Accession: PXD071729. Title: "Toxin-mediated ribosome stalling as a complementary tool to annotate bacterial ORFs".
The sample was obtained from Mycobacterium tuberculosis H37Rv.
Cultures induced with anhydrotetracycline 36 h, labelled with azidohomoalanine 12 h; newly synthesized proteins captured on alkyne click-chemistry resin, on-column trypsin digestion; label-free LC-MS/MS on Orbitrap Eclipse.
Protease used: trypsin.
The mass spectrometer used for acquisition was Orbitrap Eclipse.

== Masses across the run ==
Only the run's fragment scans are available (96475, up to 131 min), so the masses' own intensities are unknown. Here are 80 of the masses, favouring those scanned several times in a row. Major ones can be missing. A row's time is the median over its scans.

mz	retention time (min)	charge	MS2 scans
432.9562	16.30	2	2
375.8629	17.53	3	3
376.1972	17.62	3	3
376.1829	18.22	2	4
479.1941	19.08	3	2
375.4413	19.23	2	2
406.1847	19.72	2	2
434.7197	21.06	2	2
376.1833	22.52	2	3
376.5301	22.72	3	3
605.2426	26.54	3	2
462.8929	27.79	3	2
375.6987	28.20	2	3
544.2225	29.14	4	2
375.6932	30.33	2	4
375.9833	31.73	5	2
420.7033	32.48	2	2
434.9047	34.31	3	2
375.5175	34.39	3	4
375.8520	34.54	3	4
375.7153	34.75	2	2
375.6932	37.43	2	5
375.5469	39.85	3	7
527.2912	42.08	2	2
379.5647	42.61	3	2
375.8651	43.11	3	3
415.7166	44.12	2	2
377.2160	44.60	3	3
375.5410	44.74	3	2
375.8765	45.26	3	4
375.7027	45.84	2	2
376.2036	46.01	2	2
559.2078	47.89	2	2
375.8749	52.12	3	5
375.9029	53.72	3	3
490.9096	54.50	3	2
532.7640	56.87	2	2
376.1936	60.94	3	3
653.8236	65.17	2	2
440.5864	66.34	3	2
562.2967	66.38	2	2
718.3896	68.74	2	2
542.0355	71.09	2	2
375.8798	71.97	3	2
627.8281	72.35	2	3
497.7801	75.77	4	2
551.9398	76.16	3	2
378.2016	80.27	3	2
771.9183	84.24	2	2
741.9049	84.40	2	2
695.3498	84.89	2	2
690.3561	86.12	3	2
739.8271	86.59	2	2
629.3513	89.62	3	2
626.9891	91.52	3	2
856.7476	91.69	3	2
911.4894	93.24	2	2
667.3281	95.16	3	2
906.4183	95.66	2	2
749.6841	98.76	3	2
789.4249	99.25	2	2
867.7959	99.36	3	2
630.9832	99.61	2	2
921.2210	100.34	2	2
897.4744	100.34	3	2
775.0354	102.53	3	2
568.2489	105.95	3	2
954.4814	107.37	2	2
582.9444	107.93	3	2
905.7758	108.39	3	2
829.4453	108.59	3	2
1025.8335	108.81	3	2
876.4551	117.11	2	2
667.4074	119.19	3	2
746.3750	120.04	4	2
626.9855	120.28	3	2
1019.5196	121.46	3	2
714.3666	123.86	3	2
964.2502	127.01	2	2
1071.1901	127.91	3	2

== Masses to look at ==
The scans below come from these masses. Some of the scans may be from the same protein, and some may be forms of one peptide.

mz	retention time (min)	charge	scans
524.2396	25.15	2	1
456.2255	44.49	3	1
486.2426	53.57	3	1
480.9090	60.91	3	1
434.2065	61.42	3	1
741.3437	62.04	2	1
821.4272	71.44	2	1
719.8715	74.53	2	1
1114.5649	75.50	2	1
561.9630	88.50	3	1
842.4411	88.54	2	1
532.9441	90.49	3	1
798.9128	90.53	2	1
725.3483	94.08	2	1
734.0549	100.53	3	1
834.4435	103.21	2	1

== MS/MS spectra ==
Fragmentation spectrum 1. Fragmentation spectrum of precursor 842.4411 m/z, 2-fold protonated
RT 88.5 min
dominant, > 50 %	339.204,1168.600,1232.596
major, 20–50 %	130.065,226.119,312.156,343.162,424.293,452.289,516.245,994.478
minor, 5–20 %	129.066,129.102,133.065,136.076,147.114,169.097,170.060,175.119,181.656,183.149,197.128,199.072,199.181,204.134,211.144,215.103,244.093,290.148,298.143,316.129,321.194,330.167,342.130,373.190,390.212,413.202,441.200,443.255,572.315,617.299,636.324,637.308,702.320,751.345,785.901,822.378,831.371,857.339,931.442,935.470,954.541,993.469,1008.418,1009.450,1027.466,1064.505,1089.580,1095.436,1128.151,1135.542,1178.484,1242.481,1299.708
Interpretation: LPQIPAELADAM[Oxidation]ATAR
Posterior probability: 99%
Protein: Probable transcriptional regulatory protein (Probably TetR-family) (Rv3295, P96900)
Matched peaks:
y(1): 175.119
a(2): 183.149
b(2): 211.144
int PAE: 298.143
b(3)-H2O: 321.194
b(3): 339.204
a(4): 424.293
b(4): 452.289
y(6)-CH4SO: 572.315
y(7): 751.345
y(15)^2+: 785.901
y(8): 822.378
y(9): 935.470
y(10): 1064.505
y(11): 1135.542
y(12)-CH4SO: 1168.600
y(12): 1232.596

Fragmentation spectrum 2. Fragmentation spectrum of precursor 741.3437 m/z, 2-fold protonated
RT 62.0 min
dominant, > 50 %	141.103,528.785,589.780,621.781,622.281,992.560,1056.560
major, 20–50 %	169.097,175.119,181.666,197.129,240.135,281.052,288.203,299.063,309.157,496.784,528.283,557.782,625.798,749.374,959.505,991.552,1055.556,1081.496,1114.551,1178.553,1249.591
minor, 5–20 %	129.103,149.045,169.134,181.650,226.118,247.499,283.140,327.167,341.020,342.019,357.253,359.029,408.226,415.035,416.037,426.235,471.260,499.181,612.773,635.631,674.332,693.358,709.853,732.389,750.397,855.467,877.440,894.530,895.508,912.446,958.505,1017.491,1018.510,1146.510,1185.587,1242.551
Interpretation: APAPGM[Oxidation]TM[Oxidation]FEEIR
Posterior probability: 90%
Protein: Probable transcriptional regulatory protein (Probably TetR-family) (Rv3295, P96900)
Matched peaks:
a(2): 141.103
b(2): 169.097
y(1): 175.119
int APG: 226.118
b(3): 240.135
y(2): 288.203
y(4)-H2O: 528.283
y(10)-CH4SO^2+: 589.780
y(10)-H2O^2+: 612.773
y(10)^2+: 621.781
y(10)^2+ iso1: 622.281
y(5): 693.358
y(7)-CH4SO: 877.440
y(9)-CH4SO: 1081.496
y(10)-CH4SO: 1178.553
y(10): 1242.551
y(11)-CH4SO: 1249.591

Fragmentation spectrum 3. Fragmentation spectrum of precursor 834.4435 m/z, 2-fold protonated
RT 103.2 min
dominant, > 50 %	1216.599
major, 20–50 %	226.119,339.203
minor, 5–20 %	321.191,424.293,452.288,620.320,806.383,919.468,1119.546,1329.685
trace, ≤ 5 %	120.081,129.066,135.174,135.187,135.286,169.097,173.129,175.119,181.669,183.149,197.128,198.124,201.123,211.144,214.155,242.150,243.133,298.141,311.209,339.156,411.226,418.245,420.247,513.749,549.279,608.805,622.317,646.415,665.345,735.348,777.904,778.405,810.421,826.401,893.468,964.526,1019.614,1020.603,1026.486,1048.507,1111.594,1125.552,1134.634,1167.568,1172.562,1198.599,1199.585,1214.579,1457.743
Compared with scan 1, the neutral mass is about 16.00 Da lighter. Shared peaks include scan 1's b(2), b(3), b(4) and y(1). Shifted by that mass: that scan's y(7) to 735.348, y(8) to 806.383, y(9) to 919.468, y(10) to 1048.507, y(11) to 1119.546.
Interpretation: LPQIPAELADAMATAR
Posterior probability: 99%
Protein: Probable transcriptional regulatory protein (Probably TetR-family) (Rv3295, P96900)
Matched peaks:
int PA: 169.097
y(1): 175.119
a(2): 183.149
int PQ-CO: 198.124
b(2): 211.144
int QI-CO: 214.155
int PQ: 226.119
int QI: 242.150
int EL: 243.133
int PAE: 298.141
a(3): 311.209
b(3)-H2O: 321.191
b(3): 339.203
int IPAE: 411.226
y(4): 418.245
a(4): 424.293
b(4): 452.288
y(5): 549.279
y(12)^2+: 608.805
y(6): 620.320
y(13)^2+: 665.345
y(7): 735.348
y(15)^2+: 777.904
y(15)^2+ iso1: 778.405
y(8): 806.383
y(9): 919.468
y(10): 1048.507
y(11): 1119.546
y(12)-H2O: 1198.599
y(12)-NH3: 1199.585
y(12): 1216.599
y(13): 1329.685
y(14): 1457.743

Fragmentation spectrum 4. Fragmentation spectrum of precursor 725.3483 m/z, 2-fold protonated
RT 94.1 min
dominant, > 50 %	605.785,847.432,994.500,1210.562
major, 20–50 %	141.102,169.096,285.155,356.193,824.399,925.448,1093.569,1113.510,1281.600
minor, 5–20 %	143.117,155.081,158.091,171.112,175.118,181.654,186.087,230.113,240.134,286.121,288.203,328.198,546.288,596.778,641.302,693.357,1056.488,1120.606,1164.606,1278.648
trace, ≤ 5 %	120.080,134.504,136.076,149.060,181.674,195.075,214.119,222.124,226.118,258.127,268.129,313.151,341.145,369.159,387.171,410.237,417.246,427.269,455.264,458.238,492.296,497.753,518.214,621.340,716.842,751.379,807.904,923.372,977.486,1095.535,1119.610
Relative to scan 2, the neutral mass is about 31.99 Da lighter. The peaks in common include scan 2's b(2), b(3), y(1), y(2) and y(5). Moved by the same mass, divided by the ion's charge: scan 2's y(10) to 1210.562, y(10)^2+ to 605.785.
Interpretation: APAPGMTMFEEIR
Posterior probability: 99%
Protein: Probable transcriptional regulatory protein (Probably TetR-family) (Rv3295, P96900)
Matched peaks:
immonium F: 120.080
a(2): 141.102
int PG: 155.081
y(1)-NH3: 158.091
b(2): 169.096
y(1): 175.118
b(3)-H2O: 222.124
int APG: 226.118
b(3): 240.134
int PGM: 286.121
y(2): 288.203
int PGMT: 387.171
y(3): 417.246
int PGMTM: 518.214
y(4): 546.288
y(10)-H2O^2+: 596.778
y(10)^2+: 605.785
y(11)^2+: 641.302
y(5): 693.357
p-NH3^2+: 716.842
y(6): 824.399
y(7): 925.448
y(8): 1056.488
y(9): 1113.510
y(10): 1210.562
y(11): 1281.600
Probably mixed in: AVNAVFPEEAVFR [z=2] - b(2) 171.112, b(3) 285.155, b(4) 356.193, b(5) 455.264, y(4) 492.296, y(5) 621.340, y(7) 847.432, y(8) 994.500, y(9) 1093.569, y(10) 1164.606, y(11) 1278.648

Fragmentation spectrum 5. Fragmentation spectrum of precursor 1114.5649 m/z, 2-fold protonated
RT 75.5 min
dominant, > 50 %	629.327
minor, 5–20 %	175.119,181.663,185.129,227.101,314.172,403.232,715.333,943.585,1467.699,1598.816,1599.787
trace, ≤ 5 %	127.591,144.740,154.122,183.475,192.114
Interpretation: IAEVVSGIDRDNTLDPEVER as its M+1 isotope
Posterior probability: 90%
Protein: Probable transcriptional regulatory protein (Probably TetR-family) (Rv3295, P96900)
Matched peaks:
y(1): 175.119
b(2): 185.129
b(3): 314.172
y(3): 403.232
y(5): 629.327
b(15): 1598.816

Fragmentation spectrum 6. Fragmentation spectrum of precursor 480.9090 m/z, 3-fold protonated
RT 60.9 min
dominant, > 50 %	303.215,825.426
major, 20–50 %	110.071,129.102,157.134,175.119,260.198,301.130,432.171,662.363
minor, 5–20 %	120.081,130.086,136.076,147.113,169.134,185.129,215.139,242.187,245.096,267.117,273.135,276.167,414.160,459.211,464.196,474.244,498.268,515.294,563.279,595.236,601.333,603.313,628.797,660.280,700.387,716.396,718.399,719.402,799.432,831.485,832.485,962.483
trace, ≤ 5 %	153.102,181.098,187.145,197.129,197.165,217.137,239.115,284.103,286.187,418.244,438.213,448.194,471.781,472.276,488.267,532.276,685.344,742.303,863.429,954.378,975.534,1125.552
Interpretation: ALMYHYFPDKR
Posterior probability: 99%
Protein: Probable transcriptional regulatory protein (Probably TetR-family) (Rv3295, P96900)
Matched peaks:
immonium H: 110.071
immonium F: 120.081
immonium Y: 136.076
a(2): 157.134
y(1): 175.119
b(2): 185.129
int YH-CO: 273.135
y(2)-NH3: 286.187
int YH: 301.130
y(2): 303.215
y(3): 418.244
int MYH: 432.171
int YHY: 464.196
y(4)-NH3: 498.268
y(4): 515.294
y(8)^2+: 563.279
int MYHY: 595.236
y(9)^2+: 628.797
y(5): 662.363
y(10)^2+: 685.344
y(6): 825.426
y(7): 962.483
y(8): 1125.552

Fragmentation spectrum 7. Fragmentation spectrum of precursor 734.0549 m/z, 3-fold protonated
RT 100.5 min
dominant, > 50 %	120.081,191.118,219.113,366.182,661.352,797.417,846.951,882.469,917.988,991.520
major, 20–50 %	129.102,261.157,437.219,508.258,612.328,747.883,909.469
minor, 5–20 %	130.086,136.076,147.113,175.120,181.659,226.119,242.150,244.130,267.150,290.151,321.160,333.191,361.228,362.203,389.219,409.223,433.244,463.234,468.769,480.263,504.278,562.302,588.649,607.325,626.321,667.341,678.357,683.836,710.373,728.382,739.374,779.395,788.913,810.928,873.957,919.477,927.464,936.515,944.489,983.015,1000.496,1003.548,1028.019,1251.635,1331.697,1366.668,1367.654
Interpretation: AFFAAVVKDEADRLYAATNK
Posterior probability: 99%
Protein: Probable transcriptional regulatory protein (Probably TetR-family) (Rv3295, P96900)
Matched peaks:
immonium F: 120.081
y(1)-H2O: 129.102
y(1)-NH3: 130.086
immonium Y: 136.076
y(1): 147.113
a(2): 191.118
b(2): 219.113
int AAV: 242.150
y(2)-NH3: 244.130
y(2): 261.157
int FAA: 290.151
y(3): 362.203
b(3): 366.182
int FAAV: 389.219
a(4): 409.223
y(4): 433.244
b(4): 437.219
y(8)^2+: 468.769
a(5): 480.263
y(5): 504.278
b(5): 508.258
b(6): 607.325
y(17)^3+: 612.328
y(11)^2+: 626.321
y(18)^3+: 661.352
y(6): 667.341
y(12)^2+: 683.836
y(19)^3+: 710.373
p-NH3^3+: 728.382
y(13)-NH3^2+: 739.374
y(13)^2+: 747.883
y(14)^2+: 797.417
y(15)^2+: 846.951
y(16)-NH3^2+: 873.957
y(16)^2+: 882.469
y(17)-NH3^2+: 909.469
y(17)^2+: 917.988
y(18)-NH3^2+: 983.015
y(18)^2+: 991.520
y(11): 1251.635
y(12): 1366.668

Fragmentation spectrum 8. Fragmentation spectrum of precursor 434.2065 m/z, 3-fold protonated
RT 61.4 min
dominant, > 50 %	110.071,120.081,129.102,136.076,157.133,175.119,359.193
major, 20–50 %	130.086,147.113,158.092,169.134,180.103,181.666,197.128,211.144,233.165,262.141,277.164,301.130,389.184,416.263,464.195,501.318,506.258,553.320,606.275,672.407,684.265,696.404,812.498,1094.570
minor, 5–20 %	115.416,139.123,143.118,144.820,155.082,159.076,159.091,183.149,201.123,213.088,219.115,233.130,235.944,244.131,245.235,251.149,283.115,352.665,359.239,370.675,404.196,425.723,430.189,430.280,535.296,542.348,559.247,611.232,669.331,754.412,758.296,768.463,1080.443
Interpretation: ALM[Oxidation]YHYFPDK
Posterior probability: 80%
Alternative assignments: none of these, probability 20%
Protein: Probable transcriptional regulatory protein (Probably TetR-family) (Rv3295, P96900), if the peptide is right
Matched peaks:
immonium H: 110.071
immonium F: 120.081
y(1)-H2O: 129.102
y(1)-NH3: 130.086
immonium Y: 136.076
y(1): 147.113
a(2): 157.133
y(3)^2+: 180.103
y(2)-H2O: 244.131
y(2): 262.141
y(3): 359.193
int YHY: 464.195
y(4): 506.258
y(9)-H2O^2+: 606.275
int M[Oxidation]YHY: 611.232
y(5): 669.331

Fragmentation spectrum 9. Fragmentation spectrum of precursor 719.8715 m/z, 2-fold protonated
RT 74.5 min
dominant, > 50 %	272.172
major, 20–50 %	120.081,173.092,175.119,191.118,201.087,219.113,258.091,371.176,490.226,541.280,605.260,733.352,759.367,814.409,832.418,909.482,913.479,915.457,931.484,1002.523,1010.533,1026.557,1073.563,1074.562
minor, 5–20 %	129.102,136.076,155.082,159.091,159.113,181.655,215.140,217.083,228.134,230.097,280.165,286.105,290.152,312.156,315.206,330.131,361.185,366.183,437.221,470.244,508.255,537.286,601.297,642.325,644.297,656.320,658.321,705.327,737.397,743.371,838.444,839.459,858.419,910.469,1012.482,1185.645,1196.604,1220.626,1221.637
Against scan 7, the neutral mass is about 761.41 Da lighter. The peaks in common include scan 7's b(2), b(3), b(4) and b(5). Shifted by that mass, divided by the ion's charge: that scan's y(11) to 490.226 (y(4) here), y(12) to 605.260 (y(5) here), y(17)^2+ to 537.286 (y(10)^2+ here).
Interpretation: AFFAAVVKDEADR
Posterior probability: 99%
Protein: Probable transcriptional regulatory protein (Probably TetR-family) (Rv3295, P96900)
Matched peaks:
immonium F: 120.081
y(1): 175.119
a(2): 191.118
b(2): 219.113
int FAA: 290.152
y(3): 361.185
b(3): 366.183
b(4): 437.221
y(4): 490.226
b(5): 508.255
y(10)^2+: 537.286
y(5): 605.260
y(6): 733.352
y(7)-H2O: 814.409
y(7): 832.418
y(8)-H2O: 913.479
y(8): 931.484
y(9): 1002.523
y(10): 1073.563
y(10) iso1: 1074.562
y(11): 1220.626
y(11) iso1: 1221.637
Probably mixed in: AEELSESTDWTATSAEFRK [z=3] - b(2) 201.087, b(3) 330.131, y(6) 737.397, y(7) 838.444, y(8) 909.482, y(9) 1010.533, y(10) 1196.604

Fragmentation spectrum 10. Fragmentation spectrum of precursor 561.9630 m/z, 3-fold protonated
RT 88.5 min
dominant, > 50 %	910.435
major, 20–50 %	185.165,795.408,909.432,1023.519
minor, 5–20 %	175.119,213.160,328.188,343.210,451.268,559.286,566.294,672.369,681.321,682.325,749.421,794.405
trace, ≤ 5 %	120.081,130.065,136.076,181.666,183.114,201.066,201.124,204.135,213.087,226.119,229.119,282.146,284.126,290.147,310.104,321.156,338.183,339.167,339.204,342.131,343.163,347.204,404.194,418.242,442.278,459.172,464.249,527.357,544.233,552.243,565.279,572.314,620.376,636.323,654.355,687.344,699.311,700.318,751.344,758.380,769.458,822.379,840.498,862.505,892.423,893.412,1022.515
The same neutral mass as scan 1, at another charge and at about the same time. Shared peaks include scan 1's b(3), y(1), y(7) and y(8).
Interpretation: LPQIPAELADAM[Oxidation]ATAR
Posterior probability: 90%
Protein: Probable transcriptional regulatory protein (Probably TetR-family) (Rv3295, P96900)
Matched peaks:
y(1): 175.119
b(3): 339.204
y(3): 347.204
y(4): 418.242
y(5): 565.279
y(6)-CH4SO: 572.314
b(6): 620.376
y(7)-CH4SO: 687.344
b(7): 749.421
y(7): 751.344
y(8)-CH4SO: 758.380
y(8): 822.379
b(8): 862.505
Probably mixed in: VLDIDDLYR [z=2] - b(2) 213.160, b(3) 328.188, y(2) 338.183, y(3) 451.268, y(4) 566.294, y(5) 681.321, y(6) 794.405, y(7) 909.432, y(8) 1022.515

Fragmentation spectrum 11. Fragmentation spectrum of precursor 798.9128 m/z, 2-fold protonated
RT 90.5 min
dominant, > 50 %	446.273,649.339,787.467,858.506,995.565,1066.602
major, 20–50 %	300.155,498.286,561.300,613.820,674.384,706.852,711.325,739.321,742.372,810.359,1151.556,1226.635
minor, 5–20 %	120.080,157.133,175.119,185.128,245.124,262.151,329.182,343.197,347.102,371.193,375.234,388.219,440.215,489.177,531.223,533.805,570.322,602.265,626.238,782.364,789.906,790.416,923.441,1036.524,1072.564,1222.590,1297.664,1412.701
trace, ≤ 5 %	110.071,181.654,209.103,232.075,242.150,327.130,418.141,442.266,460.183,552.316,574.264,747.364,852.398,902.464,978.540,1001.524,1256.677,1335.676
Interpretation: LADAC[Carbamidomethyl]AHALLDAISR
Posterior probability: 99%
Protein: Probable transcriptional regulatory protein (Probably TetR-family) (Rv3295, P96900)
Matched peaks:
immonium H: 110.071
a(2): 157.133
y(1): 175.119
b(2): 185.128
int AH: 209.103
int AC[Carbamidomethyl]: 232.075
y(2)-NH3: 245.124
y(2): 262.151
b(3): 300.155
a(4): 343.197
int DAC[Carbamidomethyl]: 347.102
b(4): 371.193
y(3): 375.234
int ADAC[Carbamidomethyl]: 418.141
y(4): 446.273
y(9)^2+: 498.286
b(5): 531.223
y(10)^2+: 533.805
y(5): 561.300
a(6): 574.264
b(6): 602.265
y(11)^2+: 613.820
y(12)^2+: 649.339
y(6): 674.384
y(13)^2+: 706.852
a(7): 711.325
b(7): 739.321
y(14)^2+: 742.372
a(8): 782.364
y(7): 787.467
p-H2O^2+: 789.906
b(8): 810.359
y(8): 858.506
b(9): 923.441
y(9)-NH3: 978.540
y(9): 995.565
b(10): 1036.524
y(10): 1066.602
b(11): 1151.556
b(12): 1222.590
y(11): 1226.635
y(12): 1297.664
b(13): 1335.676
y(13): 1412.701

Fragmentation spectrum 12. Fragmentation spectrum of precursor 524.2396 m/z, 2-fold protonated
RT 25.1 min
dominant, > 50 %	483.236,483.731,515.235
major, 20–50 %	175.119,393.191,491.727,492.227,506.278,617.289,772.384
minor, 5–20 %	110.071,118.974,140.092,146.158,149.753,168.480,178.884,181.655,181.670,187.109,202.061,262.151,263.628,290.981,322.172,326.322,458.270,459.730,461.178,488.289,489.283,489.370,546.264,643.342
Interpretation: QM[Oxidation]EHIMSR
Posterior probability: 99%
Protein: Probable transcriptional regulatory protein (Probably TetR-family) (Rv3295, P96900)
Matched peaks:
immonium H: 110.071
y(1): 175.119
y(2): 262.151
y(5)^2+: 322.172
y(3): 393.191
y(4): 506.278
p-H2O^2+: 515.235
y(5): 643.342
y(6): 772.384

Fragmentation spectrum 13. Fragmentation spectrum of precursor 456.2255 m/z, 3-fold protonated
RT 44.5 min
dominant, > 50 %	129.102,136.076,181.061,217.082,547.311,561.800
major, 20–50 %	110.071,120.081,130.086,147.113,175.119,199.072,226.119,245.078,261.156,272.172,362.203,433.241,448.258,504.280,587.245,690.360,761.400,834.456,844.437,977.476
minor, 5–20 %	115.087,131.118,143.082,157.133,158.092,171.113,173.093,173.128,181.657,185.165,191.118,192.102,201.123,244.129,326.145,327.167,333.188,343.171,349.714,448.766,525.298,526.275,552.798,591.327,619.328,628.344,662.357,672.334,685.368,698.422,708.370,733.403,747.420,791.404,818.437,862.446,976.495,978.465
Relative to scan 7, this peptide measures about 833.49 Da lighter. Recurring here: scan 7's y(1), y(2), y(3), y(4) and y(5).
Interpretation: DEADRLYAATNK
Posterior probability: 99%
Protein: Probable transcriptional regulatory protein (Probably TetR-family) (Rv3295, P96900)
Matched peaks:
y(1)-H2O: 129.102
y(1)-NH3: 130.086
immonium Y: 136.076
y(1): 147.113
y(3)-NH3^2+: 173.093
a(2): 217.082
y(2)-NH3: 244.129
b(2): 245.078
y(2): 261.156
int ADR: 343.171
y(3): 362.203
y(4): 433.241
y(5): 504.280
y(9)^2+: 526.275
y(10)-H2O^2+: 552.798
y(10)^2+: 561.800
b(5): 587.245

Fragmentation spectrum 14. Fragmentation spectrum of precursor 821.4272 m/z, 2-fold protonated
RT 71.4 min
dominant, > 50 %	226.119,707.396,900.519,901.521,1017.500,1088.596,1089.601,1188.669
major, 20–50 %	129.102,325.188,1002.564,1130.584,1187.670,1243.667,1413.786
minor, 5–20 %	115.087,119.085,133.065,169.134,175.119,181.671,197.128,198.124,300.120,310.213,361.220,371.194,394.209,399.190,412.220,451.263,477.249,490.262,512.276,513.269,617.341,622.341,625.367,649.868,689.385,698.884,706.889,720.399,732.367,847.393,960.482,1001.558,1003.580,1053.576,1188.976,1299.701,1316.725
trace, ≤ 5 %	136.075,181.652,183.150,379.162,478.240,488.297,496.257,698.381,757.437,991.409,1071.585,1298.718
Interpretation: SDPVLLGIDDEAKNR
Posterior probability: 99%
Protein: Probable transcriptional regulatory protein (Probably TetR-family) (Rv3295, P96900)
Matched peaks:
y(1): 175.119
b(3): 300.120
int PVL: 310.213
a(4): 371.194
b(4): 399.190
y(4): 488.297
b(5): 512.276
y(5): 617.341
y(11)^2+: 622.341
b(6): 625.367
y(13)^2+: 720.399
y(6): 732.367
y(7): 847.393
y(8): 960.482
y(9): 1017.500
y(10): 1130.584
y(11): 1243.667
Probably mixed in: KVPQVSTPTLVEVSR [z=2] - y(3) 361.220, y(4) 490.262, y(8) 900.519, y(10) 1088.596, y(11) 1187.670

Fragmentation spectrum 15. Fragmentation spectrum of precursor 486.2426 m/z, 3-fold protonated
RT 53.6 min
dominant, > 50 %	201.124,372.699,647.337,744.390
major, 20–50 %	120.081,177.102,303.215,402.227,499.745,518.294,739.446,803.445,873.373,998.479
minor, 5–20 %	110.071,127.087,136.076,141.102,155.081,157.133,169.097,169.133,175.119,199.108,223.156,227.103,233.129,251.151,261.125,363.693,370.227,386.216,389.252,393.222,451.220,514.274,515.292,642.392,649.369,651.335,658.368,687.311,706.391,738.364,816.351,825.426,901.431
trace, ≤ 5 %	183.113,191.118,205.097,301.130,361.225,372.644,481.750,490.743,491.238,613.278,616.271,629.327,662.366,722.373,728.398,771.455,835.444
Interpretation: GFGPVPYSHQPNR as its M+1 isotope
Posterior probability: 90%
Protein: Conserved protein (Rv0360c, O06310)
Matched peaks:
immonium H: 110.071
immonium F: 120.081
immonium Y: 136.076
y(1): 175.119
a(2): 177.102
b(2): 205.097
y(3): 386.216
y(7)^2+: 451.220
y(8)-H2O^2+: 490.743
y(8)^2+: 499.745
y(4): 514.274
int PYSHQ: 613.278
y(5): 651.335
y(6): 738.364
y(7): 901.431
y(8): 998.479
Probably mixed in: DLPEETLR [z=2] - y(3) 389.252, y(4) 518.294, y(5) 647.337, y(6) 744.390

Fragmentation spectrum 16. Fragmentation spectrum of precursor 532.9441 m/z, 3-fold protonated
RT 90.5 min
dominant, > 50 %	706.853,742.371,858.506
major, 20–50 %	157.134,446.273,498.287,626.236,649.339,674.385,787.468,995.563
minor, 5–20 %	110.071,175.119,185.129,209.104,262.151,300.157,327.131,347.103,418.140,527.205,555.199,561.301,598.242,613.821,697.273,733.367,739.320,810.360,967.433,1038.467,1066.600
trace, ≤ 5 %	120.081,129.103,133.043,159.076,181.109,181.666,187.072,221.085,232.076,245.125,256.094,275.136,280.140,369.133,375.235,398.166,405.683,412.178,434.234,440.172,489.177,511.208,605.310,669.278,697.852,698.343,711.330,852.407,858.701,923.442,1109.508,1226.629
The same neutral mass as scan 11, at another charge and at about the same time. Shared peaks include scan 11's y(9), y(9)^2+, y(10), y(11), y(11)^2+, y(12)^2+, y(13)^2+ and y(14)^2+.
Interpretation: LADAC[Carbamidomethyl]AHALLDAISR
Posterior probability: 99%
Protein: Probable transcriptional regulatory protein (Probably TetR-family) (Rv3295, P96900)
Matched peaks:
immonium H: 110.071
immonium C(cam): 133.043
a(2): 157.134
int AD-CO: 159.076
y(1): 175.119
int AH-CO: 181.109
b(2): 185.129
int AD: 187.072
int AH: 209.104
int AC[Carbamidomethyl]: 232.076
y(2)-NH3: 245.125
y(2): 262.151
int AHA: 280.140
b(3): 300.157
int DAC[Carbamidomethyl]: 347.103
int C[Carbamidomethyl]AH: 369.133
y(3): 375.235
b(8)^2+: 405.683
int ADAC[Carbamidomethyl]: 418.140
int AC[Carbamidomethyl]AH: 440.172
y(4): 446.273
y(9)^2+: 498.287
y(5): 561.301
y(11)-NH3^2+: 605.310
y(11)^2+: 613.821
y(12)^2+: 649.339
y(6): 674.385
y(13)-H2O^2+: 697.852
y(13)-NH3^2+: 698.343
y(13)^2+: 706.853
a(7): 711.330
y(14)-H2O^2+: 733.367
b(7): 739.320
y(14)^2+: 742.371
y(7): 787.468
b(8): 810.360
y(8): 858.506
b(9): 923.442
y(9): 995.563
y(10): 1066.600
y(11): 1226.629

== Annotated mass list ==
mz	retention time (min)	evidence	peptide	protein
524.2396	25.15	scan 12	QM[Oxidation]EHIMSR	Probable transcriptional regulatory protein (Probably TetR-family) (P96900)
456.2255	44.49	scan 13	DEADRLYAATNK	Probable transcriptional regulatory protein (Probably TetR-family) (P96900)
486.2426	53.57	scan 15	GFGPVPYSHQPNR as its M+1 isotope	Conserved protein (O06310)
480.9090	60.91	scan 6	ALMYHYFPDKR	Probable transcriptional regulatory protein (Probably TetR-family) (P96900)
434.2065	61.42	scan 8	ALM[Oxidation]YHYFPDK (uncertain)	Probable transcriptional regulatory protein (Probably TetR-family) (P96900), if the peptide is right
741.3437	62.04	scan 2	APAPGM[Oxidation]TM[Oxidation]FEEIR	Probable transcriptional regulatory protein (Probably TetR-family) (P96900)
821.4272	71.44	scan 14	SDPVLLGIDDEAKNR	Probable transcriptional regulatory protein (Probably TetR-family) (P96900)
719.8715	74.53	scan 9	AFFAAVVKDEADR	Probable transcriptional regulatory protein (Probably TetR-family) (P96900)
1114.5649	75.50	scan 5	IAEVVSGIDRDNTLDPEVER as its M+1 isotope	Probable transcriptional regulatory protein (Probably TetR-family) (P96900)
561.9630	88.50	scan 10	LPQIPAELADAM[Oxidation]ATAR	Probable transcriptional regulatory protein (Probably TetR-family) (P96900)
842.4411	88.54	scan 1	LPQIPAELADAM[Oxidation]ATAR	Probable transcriptional regulatory protein (Probably TetR-family) (P96900)
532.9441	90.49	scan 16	LADAC[Carbamidomethyl]AHALLDAISR	Probable transcriptional regulatory protein (Probably TetR-family) (P96900)
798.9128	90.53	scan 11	LADAC[Carbamidomethyl]AHALLDAISR	Probable transcriptional regulatory protein (Probably TetR-family) (P96900)
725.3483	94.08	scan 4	APAPGMTMFEEIR	Probable transcriptional regulatory protein (Probably TetR-family) (P96900)
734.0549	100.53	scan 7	AFFAAVVKDEADRLYAATNK	Probable transcriptional regulatory protein (Probably TetR-family) (P96900)
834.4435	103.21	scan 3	LPQIPAELADAMATAR	Probable transcriptional regulatory protein (Probably TetR-family) (P96900)

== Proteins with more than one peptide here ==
- Scans 1, 2, 3, 4, 5, 6, 7, 9, 10, 11, 12, 13, 14 and 16: 10 peptides of Probable transcriptional regulatory protein (Probably TetR-family) (Rv3295, P96900). These scans cover residues 47-90, 117-159 and 190-220 of its 221 residues. Scan 8 may belong here too.